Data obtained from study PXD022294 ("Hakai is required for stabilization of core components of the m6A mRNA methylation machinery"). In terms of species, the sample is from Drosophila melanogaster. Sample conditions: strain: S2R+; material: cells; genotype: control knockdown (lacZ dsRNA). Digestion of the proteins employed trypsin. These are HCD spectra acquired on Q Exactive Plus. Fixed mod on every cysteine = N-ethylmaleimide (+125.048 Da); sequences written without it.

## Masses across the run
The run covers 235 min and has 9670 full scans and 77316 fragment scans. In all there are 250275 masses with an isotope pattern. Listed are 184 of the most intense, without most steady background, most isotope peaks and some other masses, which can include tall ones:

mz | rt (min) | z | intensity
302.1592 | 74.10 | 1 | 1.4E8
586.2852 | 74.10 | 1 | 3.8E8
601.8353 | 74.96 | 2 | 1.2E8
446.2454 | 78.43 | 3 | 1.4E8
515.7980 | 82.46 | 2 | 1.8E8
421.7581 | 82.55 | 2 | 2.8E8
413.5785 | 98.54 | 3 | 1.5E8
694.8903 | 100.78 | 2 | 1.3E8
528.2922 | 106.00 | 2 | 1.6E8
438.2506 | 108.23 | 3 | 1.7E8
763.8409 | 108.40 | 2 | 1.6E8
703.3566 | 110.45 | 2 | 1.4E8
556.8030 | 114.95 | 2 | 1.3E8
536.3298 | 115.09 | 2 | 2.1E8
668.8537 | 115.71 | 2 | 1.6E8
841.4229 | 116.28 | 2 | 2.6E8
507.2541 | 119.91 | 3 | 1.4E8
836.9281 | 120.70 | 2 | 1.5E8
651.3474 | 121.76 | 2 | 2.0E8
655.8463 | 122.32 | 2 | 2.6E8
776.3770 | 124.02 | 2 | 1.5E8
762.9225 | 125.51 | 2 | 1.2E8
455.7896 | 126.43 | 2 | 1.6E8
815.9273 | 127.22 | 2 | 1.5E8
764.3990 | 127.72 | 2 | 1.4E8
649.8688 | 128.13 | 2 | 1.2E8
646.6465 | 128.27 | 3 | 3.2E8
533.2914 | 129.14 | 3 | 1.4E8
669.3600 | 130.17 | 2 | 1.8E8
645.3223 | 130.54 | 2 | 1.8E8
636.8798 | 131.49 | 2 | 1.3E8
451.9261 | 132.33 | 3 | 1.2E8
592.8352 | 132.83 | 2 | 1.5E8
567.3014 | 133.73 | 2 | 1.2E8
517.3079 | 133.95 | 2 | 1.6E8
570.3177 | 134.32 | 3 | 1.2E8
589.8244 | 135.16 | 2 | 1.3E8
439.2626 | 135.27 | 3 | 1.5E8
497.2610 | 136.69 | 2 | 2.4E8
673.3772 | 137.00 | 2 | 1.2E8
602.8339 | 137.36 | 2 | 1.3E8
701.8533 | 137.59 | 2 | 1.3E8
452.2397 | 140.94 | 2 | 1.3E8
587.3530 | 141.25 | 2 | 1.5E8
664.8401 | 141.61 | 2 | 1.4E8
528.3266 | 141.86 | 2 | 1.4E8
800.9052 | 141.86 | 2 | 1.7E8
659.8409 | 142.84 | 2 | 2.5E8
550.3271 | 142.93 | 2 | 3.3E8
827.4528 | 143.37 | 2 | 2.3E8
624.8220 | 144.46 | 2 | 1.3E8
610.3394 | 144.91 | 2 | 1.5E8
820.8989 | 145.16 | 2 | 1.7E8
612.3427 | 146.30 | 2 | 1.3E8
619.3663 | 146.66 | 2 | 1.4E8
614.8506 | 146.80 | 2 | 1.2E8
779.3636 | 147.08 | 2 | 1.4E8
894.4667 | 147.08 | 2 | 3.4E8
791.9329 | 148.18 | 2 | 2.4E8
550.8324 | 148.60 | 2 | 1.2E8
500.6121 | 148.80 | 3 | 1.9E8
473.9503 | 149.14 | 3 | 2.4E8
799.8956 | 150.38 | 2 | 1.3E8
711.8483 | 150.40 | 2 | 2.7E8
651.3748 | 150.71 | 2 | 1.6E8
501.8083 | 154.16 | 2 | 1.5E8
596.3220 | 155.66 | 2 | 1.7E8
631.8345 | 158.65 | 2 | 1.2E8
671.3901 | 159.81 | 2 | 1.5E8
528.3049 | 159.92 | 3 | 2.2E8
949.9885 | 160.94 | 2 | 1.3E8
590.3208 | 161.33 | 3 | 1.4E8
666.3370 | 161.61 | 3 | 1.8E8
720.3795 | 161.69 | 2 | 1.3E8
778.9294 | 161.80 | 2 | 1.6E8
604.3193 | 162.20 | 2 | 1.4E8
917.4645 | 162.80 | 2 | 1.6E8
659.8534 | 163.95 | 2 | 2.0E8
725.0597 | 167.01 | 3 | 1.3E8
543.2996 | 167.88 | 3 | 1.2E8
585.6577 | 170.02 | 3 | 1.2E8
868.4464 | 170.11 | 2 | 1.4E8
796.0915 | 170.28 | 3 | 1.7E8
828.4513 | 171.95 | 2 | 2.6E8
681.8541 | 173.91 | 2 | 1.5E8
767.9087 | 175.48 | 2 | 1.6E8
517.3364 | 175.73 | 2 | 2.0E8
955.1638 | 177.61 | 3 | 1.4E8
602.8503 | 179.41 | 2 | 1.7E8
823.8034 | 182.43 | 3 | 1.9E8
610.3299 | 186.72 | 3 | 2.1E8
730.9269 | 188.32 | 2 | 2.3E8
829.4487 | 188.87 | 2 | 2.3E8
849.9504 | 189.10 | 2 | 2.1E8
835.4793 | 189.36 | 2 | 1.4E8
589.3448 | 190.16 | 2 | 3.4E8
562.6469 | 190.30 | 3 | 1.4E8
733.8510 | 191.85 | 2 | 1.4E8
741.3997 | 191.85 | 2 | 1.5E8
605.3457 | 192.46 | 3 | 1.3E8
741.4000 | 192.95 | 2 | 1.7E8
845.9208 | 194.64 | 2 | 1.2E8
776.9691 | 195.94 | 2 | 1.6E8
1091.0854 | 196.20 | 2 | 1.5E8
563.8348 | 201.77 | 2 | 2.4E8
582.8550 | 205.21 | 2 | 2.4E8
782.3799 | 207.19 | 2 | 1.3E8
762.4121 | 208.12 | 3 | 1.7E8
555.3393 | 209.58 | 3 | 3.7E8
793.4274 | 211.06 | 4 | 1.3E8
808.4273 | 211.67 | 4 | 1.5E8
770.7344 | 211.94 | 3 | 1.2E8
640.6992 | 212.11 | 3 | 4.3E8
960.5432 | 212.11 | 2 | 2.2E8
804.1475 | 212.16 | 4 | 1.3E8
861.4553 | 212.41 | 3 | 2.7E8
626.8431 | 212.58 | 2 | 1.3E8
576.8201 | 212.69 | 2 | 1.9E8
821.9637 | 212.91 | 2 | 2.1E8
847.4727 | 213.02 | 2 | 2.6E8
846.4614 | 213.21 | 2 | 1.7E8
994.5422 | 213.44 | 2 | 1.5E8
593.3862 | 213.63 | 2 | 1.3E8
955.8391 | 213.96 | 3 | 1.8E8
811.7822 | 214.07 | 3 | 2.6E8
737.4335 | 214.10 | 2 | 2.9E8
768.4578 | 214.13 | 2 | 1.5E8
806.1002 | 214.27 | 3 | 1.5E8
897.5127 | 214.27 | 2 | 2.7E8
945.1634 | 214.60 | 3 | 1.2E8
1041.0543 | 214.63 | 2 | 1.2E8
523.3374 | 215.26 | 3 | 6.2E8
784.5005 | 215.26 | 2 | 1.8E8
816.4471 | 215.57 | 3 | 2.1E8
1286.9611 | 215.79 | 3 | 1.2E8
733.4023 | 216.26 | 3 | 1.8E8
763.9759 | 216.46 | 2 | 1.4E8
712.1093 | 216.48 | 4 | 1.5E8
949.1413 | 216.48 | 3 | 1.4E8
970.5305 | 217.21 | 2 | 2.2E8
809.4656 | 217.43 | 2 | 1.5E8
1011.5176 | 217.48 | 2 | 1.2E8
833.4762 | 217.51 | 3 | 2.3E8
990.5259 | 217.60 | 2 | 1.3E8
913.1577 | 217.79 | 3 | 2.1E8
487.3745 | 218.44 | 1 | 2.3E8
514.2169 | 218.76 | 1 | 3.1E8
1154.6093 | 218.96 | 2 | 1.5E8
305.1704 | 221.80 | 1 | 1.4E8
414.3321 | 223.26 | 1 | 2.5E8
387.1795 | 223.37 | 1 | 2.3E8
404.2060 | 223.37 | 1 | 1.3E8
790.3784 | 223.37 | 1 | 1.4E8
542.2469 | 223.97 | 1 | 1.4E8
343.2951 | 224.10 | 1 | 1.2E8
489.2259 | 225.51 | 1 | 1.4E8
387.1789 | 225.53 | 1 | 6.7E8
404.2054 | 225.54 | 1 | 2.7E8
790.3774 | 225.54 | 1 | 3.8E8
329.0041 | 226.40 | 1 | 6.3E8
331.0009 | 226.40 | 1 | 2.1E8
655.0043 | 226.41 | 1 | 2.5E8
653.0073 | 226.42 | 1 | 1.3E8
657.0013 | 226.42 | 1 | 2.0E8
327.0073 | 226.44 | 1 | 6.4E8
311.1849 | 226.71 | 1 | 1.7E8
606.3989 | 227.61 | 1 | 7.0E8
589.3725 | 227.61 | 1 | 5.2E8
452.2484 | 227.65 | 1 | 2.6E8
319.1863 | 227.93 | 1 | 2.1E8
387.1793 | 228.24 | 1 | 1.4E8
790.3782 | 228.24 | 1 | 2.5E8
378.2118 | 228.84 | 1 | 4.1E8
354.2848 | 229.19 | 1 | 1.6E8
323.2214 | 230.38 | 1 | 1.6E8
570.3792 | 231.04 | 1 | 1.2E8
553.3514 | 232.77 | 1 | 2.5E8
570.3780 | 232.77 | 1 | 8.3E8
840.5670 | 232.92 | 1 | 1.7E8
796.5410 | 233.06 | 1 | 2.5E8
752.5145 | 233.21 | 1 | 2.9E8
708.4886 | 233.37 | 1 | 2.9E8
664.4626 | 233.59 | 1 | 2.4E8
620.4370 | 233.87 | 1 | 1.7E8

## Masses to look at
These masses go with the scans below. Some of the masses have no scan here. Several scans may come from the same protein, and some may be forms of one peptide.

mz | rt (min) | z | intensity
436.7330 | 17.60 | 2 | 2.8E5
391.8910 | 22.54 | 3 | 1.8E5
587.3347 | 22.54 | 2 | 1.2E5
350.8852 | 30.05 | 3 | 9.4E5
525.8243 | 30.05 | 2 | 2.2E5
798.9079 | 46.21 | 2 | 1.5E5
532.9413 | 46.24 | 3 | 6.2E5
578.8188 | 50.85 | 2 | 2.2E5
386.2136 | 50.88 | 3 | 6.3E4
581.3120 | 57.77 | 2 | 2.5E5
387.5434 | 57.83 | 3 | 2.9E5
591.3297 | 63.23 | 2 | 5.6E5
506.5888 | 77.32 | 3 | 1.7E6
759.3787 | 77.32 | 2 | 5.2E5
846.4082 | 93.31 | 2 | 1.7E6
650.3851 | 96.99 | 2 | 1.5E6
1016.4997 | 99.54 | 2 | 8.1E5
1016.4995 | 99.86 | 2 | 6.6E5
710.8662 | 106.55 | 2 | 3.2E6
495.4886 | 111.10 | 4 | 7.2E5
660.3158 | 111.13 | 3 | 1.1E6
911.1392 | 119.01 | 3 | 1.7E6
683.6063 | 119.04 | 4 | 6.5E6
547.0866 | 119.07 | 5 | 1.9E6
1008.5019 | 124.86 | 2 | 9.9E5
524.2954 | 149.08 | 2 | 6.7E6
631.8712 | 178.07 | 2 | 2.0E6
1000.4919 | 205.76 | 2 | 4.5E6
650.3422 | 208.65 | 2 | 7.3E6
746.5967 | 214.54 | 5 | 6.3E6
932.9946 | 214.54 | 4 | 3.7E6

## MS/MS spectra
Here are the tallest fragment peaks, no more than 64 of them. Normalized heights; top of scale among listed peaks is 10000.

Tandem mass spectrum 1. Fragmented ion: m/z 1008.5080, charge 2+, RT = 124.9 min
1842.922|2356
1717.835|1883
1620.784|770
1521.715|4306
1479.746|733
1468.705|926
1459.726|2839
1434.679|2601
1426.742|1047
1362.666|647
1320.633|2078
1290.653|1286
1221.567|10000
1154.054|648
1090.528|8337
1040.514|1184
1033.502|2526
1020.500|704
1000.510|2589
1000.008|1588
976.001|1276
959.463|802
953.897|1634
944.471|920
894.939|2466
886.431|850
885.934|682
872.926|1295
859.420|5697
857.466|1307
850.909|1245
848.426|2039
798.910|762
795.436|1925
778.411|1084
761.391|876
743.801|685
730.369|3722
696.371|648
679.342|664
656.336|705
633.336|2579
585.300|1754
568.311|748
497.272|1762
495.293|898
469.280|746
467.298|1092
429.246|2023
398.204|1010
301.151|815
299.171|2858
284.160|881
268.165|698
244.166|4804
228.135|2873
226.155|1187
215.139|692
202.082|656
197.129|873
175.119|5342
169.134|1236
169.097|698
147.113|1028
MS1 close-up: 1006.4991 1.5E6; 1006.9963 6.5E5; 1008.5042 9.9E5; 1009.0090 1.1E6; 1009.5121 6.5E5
Ranked matches:
1) LNAPVSNVMGGQSQGFGQPK (0.90)
Source protein: RE33408p (egl, Q7YU43)
What each peak is:
mz,ion
147.113,y1
169.097,int. AP
169.134,int. PV-28
197.129,int. PV
202.082,int. SN
226.155,y2-18
228.135,b2
244.166,y2
268.165,int. APV
284.160,int. PVS
299.171,b3
301.151,int. VSN
398.204,int. PVSN
429.246,y4
467.298,a5
495.293,b5
497.272,int. PVSNV
633.336,y6
679.342,b7-17
696.371,b7
761.391,y7
778.411,b8-17
795.436,b8
848.426,y8
850.909,y17-17^2
859.420,y17^2
885.934,y18-18^2
886.431,y18-17^2
894.939,y18^2
959.463,y9-17
1033.502,y10
1040.514,b11
1090.528,y11
1221.567,y12
1320.633,y13
1434.679,y14
1521.715,y15
1620.784,y16
1717.835,y17

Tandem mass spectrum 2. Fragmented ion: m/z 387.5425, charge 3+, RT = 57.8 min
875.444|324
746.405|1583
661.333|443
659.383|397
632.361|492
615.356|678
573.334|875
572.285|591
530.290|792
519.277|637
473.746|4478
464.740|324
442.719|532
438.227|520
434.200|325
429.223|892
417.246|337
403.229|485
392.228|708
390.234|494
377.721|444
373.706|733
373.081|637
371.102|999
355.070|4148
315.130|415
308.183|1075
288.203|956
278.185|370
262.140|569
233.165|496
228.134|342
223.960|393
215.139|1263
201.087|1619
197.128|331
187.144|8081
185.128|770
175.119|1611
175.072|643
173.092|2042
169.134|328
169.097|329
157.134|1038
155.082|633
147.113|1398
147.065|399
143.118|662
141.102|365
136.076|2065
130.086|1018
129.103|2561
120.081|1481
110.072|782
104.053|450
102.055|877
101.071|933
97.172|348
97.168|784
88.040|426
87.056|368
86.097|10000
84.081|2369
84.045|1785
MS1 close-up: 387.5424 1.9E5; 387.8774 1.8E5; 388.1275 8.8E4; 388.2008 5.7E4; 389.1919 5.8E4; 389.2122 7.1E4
Ranked matches:
1) TLAENLEKDK (0.99)
Source protein: RE33408p (egl, Q7YU43)
What each peak is:
mz,ion
84.045,E-18 immonium
84.081,K-17 immonium
86.097,L/I immonium
87.056,N immonium
88.040,D immonium
102.055,E immonium
129.103,y1-18
130.086,y1-17
147.113,y1
157.134,int. LA-28
173.092,int. AE-28
185.128,int. LA
187.144,a2
197.128,b2-18
201.087,int. AE
215.139,b2
228.134,int. NL
262.140,y2
315.130,int. AEN
373.706,y6^2
390.234,y3
429.223,y7-18^2
438.227,y7^2
464.740,y8-18^2
473.746,y8^2
519.277,y4
530.290,y9^2
632.361,y5
746.405,y6
875.444,y7

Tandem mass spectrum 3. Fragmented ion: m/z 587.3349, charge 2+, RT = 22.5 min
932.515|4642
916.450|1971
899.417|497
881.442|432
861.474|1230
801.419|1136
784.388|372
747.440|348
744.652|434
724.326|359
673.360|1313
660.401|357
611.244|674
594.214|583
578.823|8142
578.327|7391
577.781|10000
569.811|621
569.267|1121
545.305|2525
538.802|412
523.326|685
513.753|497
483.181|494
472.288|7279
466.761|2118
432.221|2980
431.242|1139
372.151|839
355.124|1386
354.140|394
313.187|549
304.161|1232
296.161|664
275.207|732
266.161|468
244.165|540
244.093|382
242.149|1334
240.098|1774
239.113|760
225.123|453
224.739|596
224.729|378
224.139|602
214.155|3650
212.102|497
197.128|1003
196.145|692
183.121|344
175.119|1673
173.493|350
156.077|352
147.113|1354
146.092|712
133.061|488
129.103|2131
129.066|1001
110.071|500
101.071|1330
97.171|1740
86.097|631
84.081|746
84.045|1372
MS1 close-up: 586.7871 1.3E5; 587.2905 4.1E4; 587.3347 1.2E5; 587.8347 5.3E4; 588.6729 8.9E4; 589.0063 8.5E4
Ranked matches:
1) QIAGGSQSGLKK (0.99)
Source protein: RE33408p (egl, Q7YU43)
What each peak is:
mz,ion
84.045,Q-17 immonium
84.081,K-17 immonium
86.097,L/I immonium
101.071,a1
129.103,y1-18
147.113,y1
214.155,a2
224.139,b2-18
225.123,b2-17
242.149,b2
275.207,y2
296.161,b3-17
313.187,b3
431.242,y9^2
466.761,y10^2
578.327,p-18^2
578.823,p-17^2
660.401,y6
747.440,y7
861.474,y9
881.442,b10-18
932.515,y10
Probably mixed in: QQDQQLQER, charge 2, m/z 586.79; its peaks: y1 175.119, y2 304.161, b3 372.151, y3 432.221, y4 545.305, y5 673.360, y6 801.419, y7 916.450

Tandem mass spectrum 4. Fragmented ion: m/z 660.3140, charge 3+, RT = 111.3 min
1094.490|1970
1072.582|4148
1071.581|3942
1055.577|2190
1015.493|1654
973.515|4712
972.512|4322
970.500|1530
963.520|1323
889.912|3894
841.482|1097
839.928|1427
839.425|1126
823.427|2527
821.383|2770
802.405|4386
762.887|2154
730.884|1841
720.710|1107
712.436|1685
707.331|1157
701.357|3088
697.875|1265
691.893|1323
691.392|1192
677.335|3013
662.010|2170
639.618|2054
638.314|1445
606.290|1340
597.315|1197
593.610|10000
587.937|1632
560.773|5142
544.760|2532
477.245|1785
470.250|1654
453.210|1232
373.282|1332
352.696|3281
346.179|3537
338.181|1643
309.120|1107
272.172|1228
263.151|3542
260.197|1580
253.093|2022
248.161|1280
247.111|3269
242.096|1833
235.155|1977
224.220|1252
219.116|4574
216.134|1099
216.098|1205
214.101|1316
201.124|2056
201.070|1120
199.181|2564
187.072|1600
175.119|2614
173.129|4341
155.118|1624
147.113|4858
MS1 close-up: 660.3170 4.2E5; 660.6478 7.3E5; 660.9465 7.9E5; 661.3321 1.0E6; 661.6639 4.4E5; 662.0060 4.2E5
Ranked matches:
1) TVHDLSCQFGNKEFTK (0.99)
Source protein: RE33408p (egl, Q7YU43)
What each peak is:
mz,ion
147.113,y1
173.129,a2
201.124,b2
248.161,y2
338.181,b3
453.210,b4
477.245,y8-17^2
593.610,y14^3
707.331,y11^2
821.383,y13^2
823.427,y7
889.912,y14^2
970.500,y8

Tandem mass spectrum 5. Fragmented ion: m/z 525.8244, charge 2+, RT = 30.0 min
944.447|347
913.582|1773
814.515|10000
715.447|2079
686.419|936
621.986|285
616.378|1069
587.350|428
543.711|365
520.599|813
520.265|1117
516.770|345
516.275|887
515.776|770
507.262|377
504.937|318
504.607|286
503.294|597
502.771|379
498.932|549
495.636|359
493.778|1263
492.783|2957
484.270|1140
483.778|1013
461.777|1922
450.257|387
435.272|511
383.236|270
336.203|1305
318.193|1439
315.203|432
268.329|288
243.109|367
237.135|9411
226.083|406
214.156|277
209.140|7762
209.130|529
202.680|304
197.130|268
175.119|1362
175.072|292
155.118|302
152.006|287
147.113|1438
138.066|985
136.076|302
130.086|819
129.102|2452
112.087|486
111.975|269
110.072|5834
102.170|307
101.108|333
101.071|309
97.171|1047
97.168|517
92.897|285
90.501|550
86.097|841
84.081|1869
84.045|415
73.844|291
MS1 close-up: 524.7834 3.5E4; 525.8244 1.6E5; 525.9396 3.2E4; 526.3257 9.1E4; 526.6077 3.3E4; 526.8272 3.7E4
Ranked matches:
1) HVVVIAERK (0.99)
Source protein: Small ribosomal subunit protein eS7 (RpS7, Q9VA91)
What each peak is:
mz,ion
84.045,E-18 immonium
84.081,K-17 immonium
86.097,L/I immonium
101.108,K immonium
110.072,H immonium
112.087,R-17 immonium
129.102,y1-18
130.086,y1-17
147.113,y1
209.140,a2
237.135,b2
318.193,b3-18
336.203,b3
435.272,b4
503.294,y4
616.378,y5
715.447,y6
814.515,y7
913.582,y8

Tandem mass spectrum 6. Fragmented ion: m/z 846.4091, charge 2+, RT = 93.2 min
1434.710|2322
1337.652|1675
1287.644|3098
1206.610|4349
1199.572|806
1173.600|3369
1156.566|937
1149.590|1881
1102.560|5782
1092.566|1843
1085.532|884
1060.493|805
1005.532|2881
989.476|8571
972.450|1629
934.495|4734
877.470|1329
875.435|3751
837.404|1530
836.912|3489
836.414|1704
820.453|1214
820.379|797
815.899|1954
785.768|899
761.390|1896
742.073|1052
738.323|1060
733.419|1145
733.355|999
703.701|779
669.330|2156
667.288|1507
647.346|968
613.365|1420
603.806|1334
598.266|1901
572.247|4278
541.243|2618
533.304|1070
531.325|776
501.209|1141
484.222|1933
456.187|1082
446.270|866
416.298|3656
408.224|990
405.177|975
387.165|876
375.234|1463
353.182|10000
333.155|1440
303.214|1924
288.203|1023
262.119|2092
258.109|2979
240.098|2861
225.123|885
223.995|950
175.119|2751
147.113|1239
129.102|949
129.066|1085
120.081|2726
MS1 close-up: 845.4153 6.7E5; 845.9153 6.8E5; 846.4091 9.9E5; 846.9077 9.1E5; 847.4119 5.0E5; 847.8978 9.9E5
Ranked matches:
1) EQFNALNNNNSASIR (0.99)
Source protein: RE33408p (egl, Q7YU43)
What each peak is:
mz,ion
120.081,F immonium
175.119,y1
240.098,b2-18
258.109,b2
262.119,int. FN
288.203,y2
333.155,int. FNA
375.234,y3
387.165,b3-18
405.177,b3
446.270,y4
501.209,b4-18
533.304,y5
572.247,b5-18
647.346,y6
761.390,y7
837.404,p-18^2
875.435,y8
972.450,y9-17
989.476,y9
1085.532,y10-17
1102.560,y10
1156.566,y11-17
1173.600,y11
1287.644,y12
1434.710,y13

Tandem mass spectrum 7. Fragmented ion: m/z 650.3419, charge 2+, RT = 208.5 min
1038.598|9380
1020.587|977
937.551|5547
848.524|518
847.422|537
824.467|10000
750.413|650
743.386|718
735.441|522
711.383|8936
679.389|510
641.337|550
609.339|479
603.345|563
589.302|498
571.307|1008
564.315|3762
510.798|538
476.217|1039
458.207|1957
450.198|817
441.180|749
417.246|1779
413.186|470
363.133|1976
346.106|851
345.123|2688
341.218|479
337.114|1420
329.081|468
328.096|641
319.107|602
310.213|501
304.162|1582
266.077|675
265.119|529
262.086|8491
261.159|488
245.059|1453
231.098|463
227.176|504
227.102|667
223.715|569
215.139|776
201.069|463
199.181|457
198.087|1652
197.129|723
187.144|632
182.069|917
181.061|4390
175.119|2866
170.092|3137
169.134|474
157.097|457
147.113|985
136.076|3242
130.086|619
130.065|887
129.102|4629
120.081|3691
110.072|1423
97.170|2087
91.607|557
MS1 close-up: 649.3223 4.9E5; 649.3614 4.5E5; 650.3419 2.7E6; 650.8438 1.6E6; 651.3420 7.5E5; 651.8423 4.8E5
Ranked matches:
1) NM[Oxidation]TLLFFLER (0.99)
Source protein: RE33408p (egl, Q7YU43)
What each peak is:
mz,ion
120.081,F immonium
175.119,y1
187.144,int. TL-28
197.129,int. TL-18
198.087,b2-64
199.181,int. LL-28
215.139,int. TL
227.176,int. LL
245.059,b2-17
261.159,int. LF
262.086,b2
304.162,y2
345.123,b3-18
346.106,b3-17
363.133,b3
417.246,y3
458.207,b4-18
476.217,b4
510.798,y8-18^2
564.315,y4
589.302,b5
641.337,p-18^2
711.383,y5
824.467,y6
937.551,y7
1020.587,y8-18
1038.598,y8

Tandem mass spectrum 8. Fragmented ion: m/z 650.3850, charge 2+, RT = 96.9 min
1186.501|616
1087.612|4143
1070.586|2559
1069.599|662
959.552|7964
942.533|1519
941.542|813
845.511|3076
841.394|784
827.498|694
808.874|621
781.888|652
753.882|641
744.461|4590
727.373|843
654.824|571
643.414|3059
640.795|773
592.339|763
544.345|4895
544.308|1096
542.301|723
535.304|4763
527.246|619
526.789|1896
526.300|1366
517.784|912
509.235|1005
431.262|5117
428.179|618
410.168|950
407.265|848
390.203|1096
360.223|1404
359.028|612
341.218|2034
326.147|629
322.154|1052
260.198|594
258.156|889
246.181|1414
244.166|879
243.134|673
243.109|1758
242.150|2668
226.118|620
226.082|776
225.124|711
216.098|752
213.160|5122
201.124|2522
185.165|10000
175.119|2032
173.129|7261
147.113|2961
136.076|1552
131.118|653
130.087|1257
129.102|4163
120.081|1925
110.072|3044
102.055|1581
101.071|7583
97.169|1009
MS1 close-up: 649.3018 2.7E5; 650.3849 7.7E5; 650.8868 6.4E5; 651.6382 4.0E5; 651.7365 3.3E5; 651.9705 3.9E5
Ranked matches:
1) VLQNTTVIANVK (0.99)
Source protein: RE33408p (egl, Q7YU43)
What each peak is:
mz,ion
101.071,Q immonium
129.102,y1-18
130.087,y1-17
147.113,y1
173.129,int. TV-28
185.165,a2
201.124,int. TV
213.160,b2
216.098,int. NT
242.150,int. LQ
243.109,int. QN
246.181,y2
341.218,b3
360.223,y3
431.262,y4
535.304,y10-18^2
544.308,y10^2
544.345,y5
592.339,y11-17^2
643.414,y6
744.461,y7
827.498,y8-18
845.511,y8
941.542,y9-18
942.533,y9-17
959.552,y9
1069.599,y10-18
1070.586,y10-17
1087.612,y10

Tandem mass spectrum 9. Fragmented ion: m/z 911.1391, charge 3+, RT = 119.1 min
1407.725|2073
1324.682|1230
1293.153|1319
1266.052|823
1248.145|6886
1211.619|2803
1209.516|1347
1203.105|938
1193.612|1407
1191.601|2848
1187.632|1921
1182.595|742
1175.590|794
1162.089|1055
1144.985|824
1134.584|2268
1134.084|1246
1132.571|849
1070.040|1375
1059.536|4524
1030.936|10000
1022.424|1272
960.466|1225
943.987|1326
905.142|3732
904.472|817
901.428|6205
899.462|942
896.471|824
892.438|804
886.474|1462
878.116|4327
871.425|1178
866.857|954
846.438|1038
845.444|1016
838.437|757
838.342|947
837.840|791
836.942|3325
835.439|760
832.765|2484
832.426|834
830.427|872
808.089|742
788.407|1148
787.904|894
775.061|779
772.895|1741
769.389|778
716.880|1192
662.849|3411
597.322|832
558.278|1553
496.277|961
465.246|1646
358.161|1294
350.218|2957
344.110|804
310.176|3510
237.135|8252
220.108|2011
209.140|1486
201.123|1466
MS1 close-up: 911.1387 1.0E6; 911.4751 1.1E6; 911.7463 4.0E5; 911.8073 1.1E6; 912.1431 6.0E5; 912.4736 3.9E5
Ranked matches:
1) VHLDKNQQTTIEHKVDTFTSVYK (0.99)
Source protein: Small ribosomal subunit protein eS7 (RpS7, Q9VA91)
What each peak is:
mz,ion
209.140,a2
237.135,b2
310.176,y2
350.218,b3
465.246,b4
496.277,y4
597.322,y5
662.849,y11^2
772.895,b13^2
832.426,y21^3
835.439,b7
836.942,b14^2
845.444,y7
878.116,y22^3
886.474,b15^2
905.142,p-18^3
943.987,b16^2
960.466,y8
1059.536,y9
1070.040,y18^2
1134.084,y19^2
1134.584,y19^2 iso1
1162.089,b20^2
1182.595,y20-18^2
1187.632,y10
1191.601,y20^2
1203.105,b21-17^2
1211.619,b21^2
1248.145,y21^2
1293.153,b22^2
1324.682,y11
1407.725,b12

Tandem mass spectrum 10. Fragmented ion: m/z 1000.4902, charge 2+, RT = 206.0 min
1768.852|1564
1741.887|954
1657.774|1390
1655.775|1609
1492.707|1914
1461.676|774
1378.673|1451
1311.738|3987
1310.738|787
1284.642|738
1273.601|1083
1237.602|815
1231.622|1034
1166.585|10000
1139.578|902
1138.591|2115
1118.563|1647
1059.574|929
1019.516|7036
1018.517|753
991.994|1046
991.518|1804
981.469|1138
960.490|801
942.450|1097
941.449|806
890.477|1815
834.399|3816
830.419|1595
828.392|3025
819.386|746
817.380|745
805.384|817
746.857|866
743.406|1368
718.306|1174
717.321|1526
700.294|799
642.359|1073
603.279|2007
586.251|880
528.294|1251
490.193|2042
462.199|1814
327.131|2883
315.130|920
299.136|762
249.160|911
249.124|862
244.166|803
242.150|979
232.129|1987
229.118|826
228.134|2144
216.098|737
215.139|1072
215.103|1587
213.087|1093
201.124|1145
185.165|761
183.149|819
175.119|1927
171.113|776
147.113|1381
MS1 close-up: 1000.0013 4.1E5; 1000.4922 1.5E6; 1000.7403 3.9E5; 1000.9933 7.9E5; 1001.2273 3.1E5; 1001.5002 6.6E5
Ranked matches:
1) LTGRDVTFEFPDNYLNV (0.99)
Source protein: Small ribosomal subunit protein eS7 (RpS7, Q9VA91)
What each peak is:
mz,ion
201.124,int. VT
213.087,int. PD
215.103,y2-17
215.139,b2
228.134,int. LN
232.129,y2
244.166,a3
249.124,int. TF
327.131,int. PDN
490.193,int. PDNY
603.279,int. PDNYL
642.359,b6
717.321,int. PDNYLN
743.406,b7
746.857,b13^2
817.380,y7-17
819.386,b14-18^2
828.392,b14^2
834.399,y7
890.477,b8
981.469,y8
991.518,a9
1019.516,b9
1138.591,a10
1166.585,b10
1378.673,b12
1492.707,b13
1655.775,b14
1768.852,b15

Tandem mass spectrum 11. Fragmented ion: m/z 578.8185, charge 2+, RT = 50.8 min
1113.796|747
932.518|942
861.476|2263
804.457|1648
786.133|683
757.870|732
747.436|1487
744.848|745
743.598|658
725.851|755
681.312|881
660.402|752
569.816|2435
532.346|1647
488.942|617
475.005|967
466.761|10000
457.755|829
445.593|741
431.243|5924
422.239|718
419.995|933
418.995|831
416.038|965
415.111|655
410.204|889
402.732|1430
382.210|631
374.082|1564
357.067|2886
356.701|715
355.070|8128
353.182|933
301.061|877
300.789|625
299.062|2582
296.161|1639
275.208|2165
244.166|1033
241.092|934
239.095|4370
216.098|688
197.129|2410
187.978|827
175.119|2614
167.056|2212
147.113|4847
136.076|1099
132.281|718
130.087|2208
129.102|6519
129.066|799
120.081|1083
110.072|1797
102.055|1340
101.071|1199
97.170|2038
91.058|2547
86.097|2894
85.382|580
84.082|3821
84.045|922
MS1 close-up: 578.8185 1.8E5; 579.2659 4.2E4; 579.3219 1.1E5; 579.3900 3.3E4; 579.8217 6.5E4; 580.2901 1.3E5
Compared with scan 3, this peptide measures about 17.03 Da lighter. Recurring here: scan 3's y1, y2, y6, y7, y9, y9^2, y10 and y10^2. Shifted by that mass: scan 3's b3 to 296.161.
Ranked matches:
1) [Gln->pyro-Glu]-QIAGGSQSGLKK (0.99)
Source protein: RE33408p (egl, Q7YU43)
What each peak is:
mz,ion
84.045,a1
84.082,K-17 immonium
86.097,L/I immonium
101.071,Q immonium
129.066,int. AG
129.102,y1-18
130.087,y1-17
147.113,y1
197.129,a2
216.098,int. SQ
275.208,y2
296.161,b3
353.182,b4
382.210,a5
402.732,y8^2
410.204,b5
422.239,y9-18^2
431.243,y9^2
457.755,y10-18^2
466.761,y10^2
532.346,y5
569.816,p-18^2
660.402,y6
747.436,y7
804.457,y8
861.476,y9
932.518,y10

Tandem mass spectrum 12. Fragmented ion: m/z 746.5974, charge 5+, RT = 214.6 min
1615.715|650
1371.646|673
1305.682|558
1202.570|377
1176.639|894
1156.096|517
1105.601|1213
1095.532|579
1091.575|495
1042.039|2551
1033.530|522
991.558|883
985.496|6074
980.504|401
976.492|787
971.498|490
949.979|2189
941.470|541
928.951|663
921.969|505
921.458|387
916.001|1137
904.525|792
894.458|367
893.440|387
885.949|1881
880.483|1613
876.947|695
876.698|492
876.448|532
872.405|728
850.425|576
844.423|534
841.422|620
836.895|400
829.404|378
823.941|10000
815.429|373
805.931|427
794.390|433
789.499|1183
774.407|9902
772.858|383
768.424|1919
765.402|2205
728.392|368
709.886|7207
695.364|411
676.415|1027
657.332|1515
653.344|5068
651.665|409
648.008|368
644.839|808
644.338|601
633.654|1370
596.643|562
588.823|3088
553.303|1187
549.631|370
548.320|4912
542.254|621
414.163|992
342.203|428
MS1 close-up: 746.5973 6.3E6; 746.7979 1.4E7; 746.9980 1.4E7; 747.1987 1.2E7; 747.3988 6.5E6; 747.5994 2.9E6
Ranked matches:
1) IIKPGGSDPDDFEKSIAQALVELEANSDLKPYLR (0.90)
Source protein: Small ribosomal subunit protein eS7 (RpS7, Q9VA91)
What each peak is:
mz,ion
342.203,int. LVE
414.163,int. PGGSD
548.320,y4
549.631,y14^3
553.303,y9^2
588.823,y10^2
633.654,b18^3
644.338,y11-18^2
644.839,y11-18^2 iso1
653.344,y11^2
657.332,b19^3
676.415,y5
709.886,y12^2
765.402,y13-18^2
768.424,b8
774.407,y13^2
789.499,y6
815.429,y14-17^2
823.941,y14^2
841.422,b16-18^2
850.425,b16^2
876.947,b17-18^2
880.483,y15^2
885.949,b17^2
904.525,y7
916.001,y16^2
941.470,b18-17^2
949.979,b18^2
976.492,b19-18^2
980.504,b10
985.496,b19^2
991.558,y8
1033.530,b20-17^2
1042.039,b20^2
1091.575,b21^2
1095.532,b11
1105.601,y9
1156.096,b22^2
1176.639,y10
1305.682,y11
1371.646,b13

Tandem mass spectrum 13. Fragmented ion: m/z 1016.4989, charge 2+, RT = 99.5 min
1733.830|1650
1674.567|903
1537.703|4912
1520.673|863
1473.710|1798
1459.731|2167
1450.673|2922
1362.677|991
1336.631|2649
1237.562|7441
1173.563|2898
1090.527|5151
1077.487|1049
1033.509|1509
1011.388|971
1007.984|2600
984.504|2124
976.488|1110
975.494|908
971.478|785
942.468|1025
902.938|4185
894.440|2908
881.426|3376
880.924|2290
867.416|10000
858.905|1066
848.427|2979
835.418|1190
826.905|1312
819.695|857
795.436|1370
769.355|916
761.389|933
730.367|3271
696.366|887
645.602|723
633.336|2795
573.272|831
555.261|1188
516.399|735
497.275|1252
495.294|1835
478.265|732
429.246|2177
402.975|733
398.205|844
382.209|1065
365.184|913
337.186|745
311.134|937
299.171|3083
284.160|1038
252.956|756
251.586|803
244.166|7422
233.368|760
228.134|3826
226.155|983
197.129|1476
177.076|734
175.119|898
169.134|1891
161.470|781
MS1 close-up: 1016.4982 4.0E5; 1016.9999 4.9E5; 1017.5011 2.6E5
Against scan 1, the neutral mass is about 15.98 Da heavier. The peaks in common include scan 1's b8, y2, y4, y6, y7, y8, y10 and y11. Moved by the same mass: that scan's y12 to 1237.562, y13 to 1336.631, y14 to 1450.673, y15 to 1537.703, y17 to 1733.830.
Ranked matches:
1) LNAPVSNVM[Oxidation]GGQSQGFGQPK (0.99)
Source protein: RE33408p (egl, Q7YU43)
What each peak is:
mz,ion
169.134,int. PV-28
197.129,int. PV
226.155,y2-18
228.134,b2
244.166,y2
284.160,int. PVS
299.171,b3
382.209,int. NAPV
398.205,int. PVSN
429.246,y4
478.265,b5-17
495.294,b5
497.275,int. PVSNV
633.336,y6
696.366,b7
761.389,y7
769.355,y15^2
795.436,b8
835.418,y17-64^2
848.427,y8
858.905,y17-17^2
867.416,y17^2
902.938,y18^2
942.468,b9
976.488,y9
984.504,p-64^2
1007.984,p-17^2
1033.509,y10
1090.527,y11
1173.563,y12-64
1237.562,y12
1336.631,y13
1450.673,y14
1473.710,y15-64
1520.673,y15-17
1537.703,y15
1733.830,y17

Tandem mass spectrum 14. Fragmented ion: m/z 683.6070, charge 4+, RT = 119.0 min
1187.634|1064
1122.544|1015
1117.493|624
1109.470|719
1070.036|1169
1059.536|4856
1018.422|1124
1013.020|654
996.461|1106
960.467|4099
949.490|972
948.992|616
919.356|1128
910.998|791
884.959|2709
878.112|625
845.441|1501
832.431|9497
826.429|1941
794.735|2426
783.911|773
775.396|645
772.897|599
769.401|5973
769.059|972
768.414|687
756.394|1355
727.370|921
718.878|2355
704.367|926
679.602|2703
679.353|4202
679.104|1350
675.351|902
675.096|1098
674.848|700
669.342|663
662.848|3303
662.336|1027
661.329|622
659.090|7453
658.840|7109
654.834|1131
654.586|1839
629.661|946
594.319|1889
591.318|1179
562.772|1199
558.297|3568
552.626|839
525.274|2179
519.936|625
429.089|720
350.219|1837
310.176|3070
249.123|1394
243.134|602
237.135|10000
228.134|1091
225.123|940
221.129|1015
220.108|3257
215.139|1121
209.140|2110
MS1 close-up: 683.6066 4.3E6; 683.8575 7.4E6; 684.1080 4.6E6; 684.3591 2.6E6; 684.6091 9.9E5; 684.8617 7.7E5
Same neutral mass as scan 9, at another charge and at about the same time. The peaks in common include that scan's y7, y8, y9, y10, y11^2, y18^2, y21^3 and y22^3.
Ranked matches:
1) VHLDKNQQTTIEHKVDTFTSVYK (0.99)
Source protein: Small ribosomal subunit protein eS7 (RpS7, Q9VA91)
What each peak is:
mz,ion
209.140,a2
215.139,int. TI
221.129,int. TF-28
225.123,int. IE-18
237.135,b2
243.134,int. IE
249.123,int. TF
310.176,y2
350.219,b3
558.297,b14^3
591.318,b15^3
594.319,y10^2
629.661,b16^3
658.840,y22^4
659.090,y22^4 iso1
662.848,y11^2
679.104,p-18^4
679.353,p-17^4
679.602,p-17^4 iso1
704.367,b12^2
727.370,y12^2
756.394,y19^3
772.897,b13^2
775.396,y13-17^2
783.911,y13^2
794.735,y20^3
832.431,y21^3
845.441,y7
878.112,y22^3
884.959,y15^2
948.992,y16^2
949.490,y16^2 iso1
960.467,y8
1013.020,y17^2
1059.536,y9
1070.036,y18^2
1187.634,y10

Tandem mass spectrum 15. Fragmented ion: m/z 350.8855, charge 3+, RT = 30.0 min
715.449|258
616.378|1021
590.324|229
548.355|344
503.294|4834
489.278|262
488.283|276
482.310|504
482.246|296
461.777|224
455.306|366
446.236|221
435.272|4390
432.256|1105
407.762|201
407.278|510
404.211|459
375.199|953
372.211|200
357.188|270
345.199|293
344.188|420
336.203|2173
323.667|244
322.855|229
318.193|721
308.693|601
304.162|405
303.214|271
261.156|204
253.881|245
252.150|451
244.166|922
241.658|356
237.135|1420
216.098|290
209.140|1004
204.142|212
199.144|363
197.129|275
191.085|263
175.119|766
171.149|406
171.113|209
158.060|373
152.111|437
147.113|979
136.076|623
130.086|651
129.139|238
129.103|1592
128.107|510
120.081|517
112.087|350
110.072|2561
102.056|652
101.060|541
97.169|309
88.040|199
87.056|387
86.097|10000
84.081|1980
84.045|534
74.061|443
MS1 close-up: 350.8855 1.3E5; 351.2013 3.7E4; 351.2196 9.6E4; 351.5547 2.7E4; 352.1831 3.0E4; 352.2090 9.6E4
Same neutral mass as scan 5, in a different charge state and at about the same time. Recurring here: scan 5's b2, b3, b4, y1, y4, y5 and y6.
Ranked matches:
1) HVVVIAERK (0.99)
Source protein: Small ribosomal subunit protein eS7 (RpS7, Q9VA91)
What each peak is:
mz,ion
74.061,y1^2
84.045,E-18 immonium
84.081,K-17 immonium
86.097,L/I immonium
102.056,E immonium
110.072,H immonium
112.087,R-17 immonium
129.103,y1-18
130.086,y1-17
147.113,y1
152.111,y2^2
171.149,int. VV-28
199.144,int. VV
209.140,a2
237.135,b2
252.150,y4^2
303.214,y2
308.693,y5^2
318.193,b3-18
336.203,b3
357.188,int. AER
407.278,a4
407.762,y7^2
432.256,y3
435.272,b4
503.294,y4
548.355,b5
616.378,y5
715.449,y6

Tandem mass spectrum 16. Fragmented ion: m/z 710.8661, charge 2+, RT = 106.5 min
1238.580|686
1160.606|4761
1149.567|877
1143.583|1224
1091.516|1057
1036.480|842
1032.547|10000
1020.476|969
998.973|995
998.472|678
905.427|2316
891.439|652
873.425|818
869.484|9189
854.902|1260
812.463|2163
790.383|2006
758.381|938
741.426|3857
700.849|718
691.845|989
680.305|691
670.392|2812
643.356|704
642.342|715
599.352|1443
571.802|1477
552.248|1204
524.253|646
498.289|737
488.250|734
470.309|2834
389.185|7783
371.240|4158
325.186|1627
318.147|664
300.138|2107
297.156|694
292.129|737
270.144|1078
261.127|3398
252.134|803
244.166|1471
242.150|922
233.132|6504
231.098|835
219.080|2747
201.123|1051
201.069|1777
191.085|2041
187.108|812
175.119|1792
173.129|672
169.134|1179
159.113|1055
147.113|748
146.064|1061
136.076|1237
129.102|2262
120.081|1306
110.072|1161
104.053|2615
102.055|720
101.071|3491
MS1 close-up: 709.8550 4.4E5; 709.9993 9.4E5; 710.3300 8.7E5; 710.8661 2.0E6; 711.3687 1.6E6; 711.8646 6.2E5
Ranked matches:
1) M[Oxidation]LQYGAAAEVPVR (0.99)
Source protein: RE33408p (egl, Q7YU43)
What each peak is:
mz,ion
101.071,Q immonium
102.055,E immonium
104.053,M immonium
136.076,Y immonium
175.119,y1
233.132,a2
242.150,int. LQ
261.127,b2
292.129,int. QY
325.186,b3-64
371.240,y3
389.185,b3
470.309,y4
488.250,b4-64
524.253,a4
552.248,b4
571.802,y11-18^2
599.352,y5
670.392,y6
680.305,b6
741.426,y7
758.381,b8-64
812.463,y8
869.484,y9
1032.547,y10
1143.583,y11-17
1160.606,y11
Probably mixed in: MSVTEGGVQFAETM[Oxidation]EGGRPK, charge 3, m/z 709.67; its peaks: y1 147.113, b2 219.080, y2 244.166, b3 318.147, y6 643.356, y7 790.383, y8 891.439, y9 1020.476, b10 1036.480, y10 1091.516, y11 1238.580

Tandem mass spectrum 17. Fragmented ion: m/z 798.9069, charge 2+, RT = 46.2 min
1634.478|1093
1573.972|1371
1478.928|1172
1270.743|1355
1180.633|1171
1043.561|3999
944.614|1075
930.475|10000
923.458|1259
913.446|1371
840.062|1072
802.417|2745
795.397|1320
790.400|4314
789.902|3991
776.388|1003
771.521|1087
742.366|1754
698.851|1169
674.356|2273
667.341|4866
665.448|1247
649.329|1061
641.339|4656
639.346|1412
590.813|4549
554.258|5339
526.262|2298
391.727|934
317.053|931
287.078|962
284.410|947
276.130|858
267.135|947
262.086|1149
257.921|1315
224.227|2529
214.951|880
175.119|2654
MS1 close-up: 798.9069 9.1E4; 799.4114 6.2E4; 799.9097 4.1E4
Ranked matches:
1) LSDTHIQQAQAQTR (0.99)
Source protein: RE33408p (egl, Q7YU43)
What each peak is:
mz,ion
175.119,y1
526.262,a5
554.258,b5
590.813,y10^2
639.346,a6
641.339,y11^2
649.329,b6-18
667.341,b6
674.356,y6
698.851,y12^2
742.366,y13^2
789.902,p-18^2
790.400,p-17^2
795.397,b7
802.417,y7
913.446,y8-17
923.458,b8
930.475,y8
1043.561,y9

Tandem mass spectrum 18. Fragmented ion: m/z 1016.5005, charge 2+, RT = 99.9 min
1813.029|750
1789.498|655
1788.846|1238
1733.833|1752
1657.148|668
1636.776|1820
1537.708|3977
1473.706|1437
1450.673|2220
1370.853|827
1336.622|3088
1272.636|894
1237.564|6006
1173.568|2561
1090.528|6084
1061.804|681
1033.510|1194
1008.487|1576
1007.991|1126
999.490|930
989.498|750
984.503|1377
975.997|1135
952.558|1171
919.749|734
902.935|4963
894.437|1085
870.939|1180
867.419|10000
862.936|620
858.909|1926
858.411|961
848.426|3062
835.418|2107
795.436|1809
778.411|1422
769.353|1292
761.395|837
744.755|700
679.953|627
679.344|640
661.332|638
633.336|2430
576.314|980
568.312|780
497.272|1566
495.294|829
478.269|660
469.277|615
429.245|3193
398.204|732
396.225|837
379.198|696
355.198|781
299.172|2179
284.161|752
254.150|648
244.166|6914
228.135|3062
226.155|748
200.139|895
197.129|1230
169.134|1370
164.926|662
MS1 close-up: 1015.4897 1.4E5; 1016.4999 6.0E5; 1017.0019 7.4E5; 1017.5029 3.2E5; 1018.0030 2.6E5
Same precursor as scan 13 and at about the same time. Shared peaks include scan 13's y12, y13, y14, y15, y15^2, y17, y17^2 and y18^2.
Ranked matches:
1) LNAPVSNVM[Oxidation]GGQSQGFGQPK (0.99)
Source protein: RE33408p (egl, Q7YU43)
What each peak is:
mz,ion
169.134,int. PV-28
197.129,int. PV
200.139,a2
226.155,y2-18
228.135,b2
244.166,y2
284.161,int. PVS
299.172,b3
355.198,y3-17
379.198,b4-17
396.225,b4
398.204,int. PVSN
429.245,y4
478.269,b5-17
495.294,b5
497.272,int. PVSNV
576.314,y5
633.336,y6
679.344,b7-17
761.395,y7
769.353,y15^2
778.411,b8-17
795.436,b8
835.418,y17-64^2
848.426,y8
858.411,y17-18^2
858.909,y17-17^2
867.419,y17^2
870.939,y18-64^2
902.935,y18^2
984.503,p-64^2
999.490,b10
1007.991,p-17^2
1008.487,p-17^2 iso1
1033.510,y10
1090.528,y11
1173.568,y12-64
1237.564,y12
1272.636,y13-64
1336.622,y13
1450.673,y14
1473.706,y15-64
1537.708,y15
1636.776,y16
1733.833,y17
1788.846,b18

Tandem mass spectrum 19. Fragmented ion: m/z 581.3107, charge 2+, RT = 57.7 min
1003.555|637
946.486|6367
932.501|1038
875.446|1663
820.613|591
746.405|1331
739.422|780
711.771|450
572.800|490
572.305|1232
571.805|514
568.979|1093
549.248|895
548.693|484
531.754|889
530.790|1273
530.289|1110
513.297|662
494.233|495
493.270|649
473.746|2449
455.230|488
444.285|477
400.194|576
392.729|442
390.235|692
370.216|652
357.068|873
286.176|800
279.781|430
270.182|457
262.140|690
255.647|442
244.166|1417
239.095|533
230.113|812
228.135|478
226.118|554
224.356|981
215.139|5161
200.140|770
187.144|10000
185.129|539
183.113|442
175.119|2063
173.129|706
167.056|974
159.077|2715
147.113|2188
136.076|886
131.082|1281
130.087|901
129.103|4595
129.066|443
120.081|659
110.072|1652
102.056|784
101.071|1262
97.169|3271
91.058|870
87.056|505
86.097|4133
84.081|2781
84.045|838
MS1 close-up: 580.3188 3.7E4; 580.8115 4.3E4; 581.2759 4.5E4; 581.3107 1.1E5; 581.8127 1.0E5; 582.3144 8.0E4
Ranked matches:
1) TLAENLEKDK picked at isotope +1 (0.99)
Source protein: RE33408p (egl, Q7YU43)
What each peak is:
mz,ion
84.045,E-18 immonium
84.081,K-17 immonium
86.097,L/I immonium
87.056,N immonium
102.056,E immonium
129.103,y1-18
130.087,y1-17
147.113,y1
185.129,int. LA
187.144,a2
200.140,int. NL-28
215.139,b2
228.135,int. NL
262.140,y2
286.176,b3
390.235,y3
473.746,y8^2
530.289,y9^2
530.790,y9^2 iso1
571.805,p-18^2
572.305,p-18^2 iso1
746.405,y6
875.446,y7
946.486,y8

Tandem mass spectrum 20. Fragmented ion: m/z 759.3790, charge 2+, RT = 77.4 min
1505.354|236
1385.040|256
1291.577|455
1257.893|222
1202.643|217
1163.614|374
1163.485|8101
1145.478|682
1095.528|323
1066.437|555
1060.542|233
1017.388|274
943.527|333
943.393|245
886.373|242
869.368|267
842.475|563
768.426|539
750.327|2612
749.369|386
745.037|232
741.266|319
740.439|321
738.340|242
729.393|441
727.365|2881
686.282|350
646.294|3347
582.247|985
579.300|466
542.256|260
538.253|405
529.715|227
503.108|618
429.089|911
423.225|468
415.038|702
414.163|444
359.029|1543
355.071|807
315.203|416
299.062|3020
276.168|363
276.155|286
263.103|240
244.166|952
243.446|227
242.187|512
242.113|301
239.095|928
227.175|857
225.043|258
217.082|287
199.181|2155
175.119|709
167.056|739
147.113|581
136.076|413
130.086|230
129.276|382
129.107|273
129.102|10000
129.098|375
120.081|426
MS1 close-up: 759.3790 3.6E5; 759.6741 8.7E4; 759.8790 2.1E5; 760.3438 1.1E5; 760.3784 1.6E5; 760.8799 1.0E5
Ranked matches:
1) IIKPGGSDPDDFEK (0.99)
Source protein: Small ribosomal subunit protein eS7 (RpS7, Q9VA91)
What each peak is:
mz,ion
120.081,F immonium
129.102,y1-18
130.086,y1-17
147.113,y1
199.181,a2
227.175,b2
276.155,y2
414.163,int. PGGSD
423.225,y3
538.253,y4
582.247,y11^2
646.294,y12^2
750.327,y6
768.426,b8
1066.437,y10
1095.528,b11
1145.478,y11-18
1163.485,y11
1291.577,y12
Probably mixed in: GSDM[Oxidation]AHSALGDM[Oxidation]ETIQQSAAPK, charge 3, m/z 759.68; its peaks: y2 244.166, y3 315.203, y7 729.393, y8 842.475, b9 886.373, b10 943.393, y9 943.527

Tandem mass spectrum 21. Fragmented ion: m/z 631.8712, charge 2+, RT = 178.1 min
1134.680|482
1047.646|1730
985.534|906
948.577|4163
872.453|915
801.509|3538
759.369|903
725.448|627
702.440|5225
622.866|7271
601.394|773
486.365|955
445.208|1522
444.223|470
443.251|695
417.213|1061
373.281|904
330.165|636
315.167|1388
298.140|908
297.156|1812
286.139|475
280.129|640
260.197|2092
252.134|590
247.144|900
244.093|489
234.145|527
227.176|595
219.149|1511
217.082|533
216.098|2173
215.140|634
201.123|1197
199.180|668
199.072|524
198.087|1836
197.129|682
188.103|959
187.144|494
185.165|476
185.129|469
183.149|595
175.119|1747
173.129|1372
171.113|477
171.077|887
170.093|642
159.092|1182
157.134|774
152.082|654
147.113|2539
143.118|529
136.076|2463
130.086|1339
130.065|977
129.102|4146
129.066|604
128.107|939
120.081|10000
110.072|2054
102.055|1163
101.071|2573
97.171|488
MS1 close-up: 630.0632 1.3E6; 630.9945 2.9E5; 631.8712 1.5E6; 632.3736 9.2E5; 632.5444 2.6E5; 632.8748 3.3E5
Ranked matches:
1) QSVFVTDIILK (0.99)
Source protein: RE33408p (egl, Q7YU43)
What each peak is:
mz,ion
101.071,a1
120.081,F immonium
129.102,y1-18
130.086,y1-17
147.113,y1
173.129,int. VT-28
188.103,a2
198.087,b2-18
199.072,b2-17
199.180,int. II-28
201.123,int. VT
216.098,b2
217.082,int. TD
219.149,int. VF-28
227.176,int. II
247.144,int. VF
260.197,y2
297.156,b3-18
298.140,b3-17
315.167,b3
330.165,int. TDI
373.281,y3
443.251,int. TDII
444.223,b4-18
445.208,b4-17
486.365,y4
601.394,y5
622.866,p-18^2
702.440,y6
759.369,b7-18
801.509,y7
872.453,b8-18
948.577,y8
985.534,b9-18
1047.646,y9
1134.680,y10

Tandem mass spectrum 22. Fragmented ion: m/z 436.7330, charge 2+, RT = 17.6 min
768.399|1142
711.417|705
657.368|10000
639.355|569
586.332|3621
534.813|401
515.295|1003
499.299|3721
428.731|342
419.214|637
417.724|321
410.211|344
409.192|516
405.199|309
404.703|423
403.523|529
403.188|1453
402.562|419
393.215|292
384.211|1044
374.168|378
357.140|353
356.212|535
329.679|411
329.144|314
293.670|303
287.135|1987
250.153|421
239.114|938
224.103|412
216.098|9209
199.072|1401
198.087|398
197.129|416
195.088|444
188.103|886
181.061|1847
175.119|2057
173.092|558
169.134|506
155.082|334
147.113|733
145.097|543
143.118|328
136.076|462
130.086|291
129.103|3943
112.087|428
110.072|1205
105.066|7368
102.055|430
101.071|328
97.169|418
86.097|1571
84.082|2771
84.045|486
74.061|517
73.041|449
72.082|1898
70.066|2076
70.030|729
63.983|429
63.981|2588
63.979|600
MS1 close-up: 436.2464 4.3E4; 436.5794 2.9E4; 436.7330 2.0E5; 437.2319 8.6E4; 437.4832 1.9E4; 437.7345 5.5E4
Ranked matches:
1) SQASPQVR (0.98)
Source protein: RE33408p (egl, Q7YU43)
What each peak is:
mz,ion
70.066,P immonium
72.082,V immonium
84.045,Q-17 immonium
101.071,Q immonium
112.087,R-17 immonium
175.119,y1
188.103,a2
198.087,b2-18
199.072,b2-17
216.098,b2
250.153,y4^2
287.135,b3
293.670,y5^2
357.140,b4-17
374.168,b4
384.211,y7-18^2
393.215,y7^2
499.299,y4
586.332,y5
639.355,y6-18
657.368,y6
768.399,y7-17

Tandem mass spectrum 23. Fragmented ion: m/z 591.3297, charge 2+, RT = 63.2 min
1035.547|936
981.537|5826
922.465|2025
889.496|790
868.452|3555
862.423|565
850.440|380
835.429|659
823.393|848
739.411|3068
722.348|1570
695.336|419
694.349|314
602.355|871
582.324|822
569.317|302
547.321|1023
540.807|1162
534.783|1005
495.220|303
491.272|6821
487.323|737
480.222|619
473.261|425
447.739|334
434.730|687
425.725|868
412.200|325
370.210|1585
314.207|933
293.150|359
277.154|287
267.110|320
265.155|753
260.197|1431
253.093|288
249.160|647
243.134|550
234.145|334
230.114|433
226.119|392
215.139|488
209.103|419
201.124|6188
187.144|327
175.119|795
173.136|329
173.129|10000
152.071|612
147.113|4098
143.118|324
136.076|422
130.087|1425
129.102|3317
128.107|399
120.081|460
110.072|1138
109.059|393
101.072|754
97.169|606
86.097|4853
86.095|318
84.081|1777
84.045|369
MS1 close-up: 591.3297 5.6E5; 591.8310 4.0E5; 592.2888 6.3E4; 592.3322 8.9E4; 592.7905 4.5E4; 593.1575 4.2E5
Ranked matches:
1) TVLEHDQVIK (0.99)
Source protein: RE33408p (egl, Q7YU43)
What each peak is:
mz,ion
84.045,E-18 immonium
84.081,K-17 immonium
86.097,L/I immonium
101.072,Q immonium
110.072,H immonium
129.102,y1-18
130.087,y1-17
147.113,y1
173.129,a2
201.124,b2
215.139,int. LE-28
243.134,int. LE
253.093,int. HD
260.197,y2
267.110,int. EH
314.207,b3
370.210,y6^2
412.200,b7^2
425.725,y7-18^2
434.730,y7^2
480.222,int. HDQV
487.323,y4
491.272,y8^2
495.220,int. LEHD
540.807,y9^2
582.324,p-18^2
602.355,y5
695.336,b6
739.411,y6
823.393,b7
850.440,y7-18
868.452,y7
922.465,b8
981.537,y8
1035.547,b9

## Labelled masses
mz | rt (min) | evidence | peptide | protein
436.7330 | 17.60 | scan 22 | SQASPQVR | egl
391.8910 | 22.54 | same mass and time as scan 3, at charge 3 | QIAGGSQSGLKK | egl
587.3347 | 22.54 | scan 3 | QIAGGSQSGLKK | egl
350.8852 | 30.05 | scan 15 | HVVVIAERK | RpS7
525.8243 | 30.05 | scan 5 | HVVVIAERK | RpS7
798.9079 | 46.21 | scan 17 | LSDTHIQQAQAQTR | egl
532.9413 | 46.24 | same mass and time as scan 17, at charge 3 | LSDTHIQQAQAQTR | egl
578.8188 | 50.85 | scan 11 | [Gln->pyro-Glu]-QIAGGSQSGLKK | egl
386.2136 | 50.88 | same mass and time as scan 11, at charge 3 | [Gln->pyro-Glu]-QIAGGSQSGLKK | egl
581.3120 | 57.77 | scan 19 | TLAENLEKDK picked at isotope +1 | egl
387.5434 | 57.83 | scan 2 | TLAENLEKDK | egl
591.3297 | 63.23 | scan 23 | TVLEHDQVIK | egl
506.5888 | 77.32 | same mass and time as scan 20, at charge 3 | IIKPGGSDPDDFEK | RpS7
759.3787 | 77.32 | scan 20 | IIKPGGSDPDDFEK | RpS7
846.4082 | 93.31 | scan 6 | EQFNALNNNNSASIR | egl
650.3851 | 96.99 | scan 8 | VLQNTTVIANVK | egl
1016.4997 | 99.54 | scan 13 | LNAPVSNVM[Oxidation]GGQSQGFGQPK | egl
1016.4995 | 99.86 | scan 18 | LNAPVSNVM[Oxidation]GGQSQGFGQPK | egl
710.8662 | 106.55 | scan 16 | M[Oxidation]LQYGAAAEVPVR | egl
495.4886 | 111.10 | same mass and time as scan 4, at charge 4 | TVHDLSCQFGNKEFTK | egl
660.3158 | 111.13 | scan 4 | TVHDLSCQFGNKEFTK | egl
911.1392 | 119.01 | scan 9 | VHLDKNQQTTIEHKVDTFTSVYK | RpS7
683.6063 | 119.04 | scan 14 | VHLDKNQQTTIEHKVDTFTSVYK | RpS7
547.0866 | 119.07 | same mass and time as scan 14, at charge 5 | VHLDKNQQTTIEHKVDTFTSVYK | RpS7
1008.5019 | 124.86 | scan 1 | LNAPVSNVMGGQSQGFGQPK | egl
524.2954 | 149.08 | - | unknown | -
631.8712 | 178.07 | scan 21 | QSVFVTDIILK | egl
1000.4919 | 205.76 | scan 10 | LTGRDVTFEFPDNYLNV | RpS7
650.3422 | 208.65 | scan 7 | NM[Oxidation]TLLFFLER | egl
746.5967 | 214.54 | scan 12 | IIKPGGSDPDDFEKSIAQALVELEANSDLKPYLR | RpS7
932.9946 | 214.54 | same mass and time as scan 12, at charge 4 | IIKPGGSDPDDFEKSIAQALVELEANSDLKPYLR | RpS7

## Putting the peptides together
- Scans 1, 2, 3, 4, 6, 7, 8, 11, 13, 16, 17, 18, 19, 21, 22 and 23: 12 peptides of RE33408p (egl, Q7YU43). These scans cover residues 11-20, 29-44, 48-59, 108-120, 127-134, 262-290, 348-367, 451-460, 526-548 and 604-613 of its 1004 residues.
- Scans 5, 9, 10, 12, 14, 15 and 20: 5 peptides of Small ribosomal subunit protein eS7 (RpS7, Q9VA91). These scans cover residues 7-40, 89-97, 154-176 and 178-194 of its 194 residues.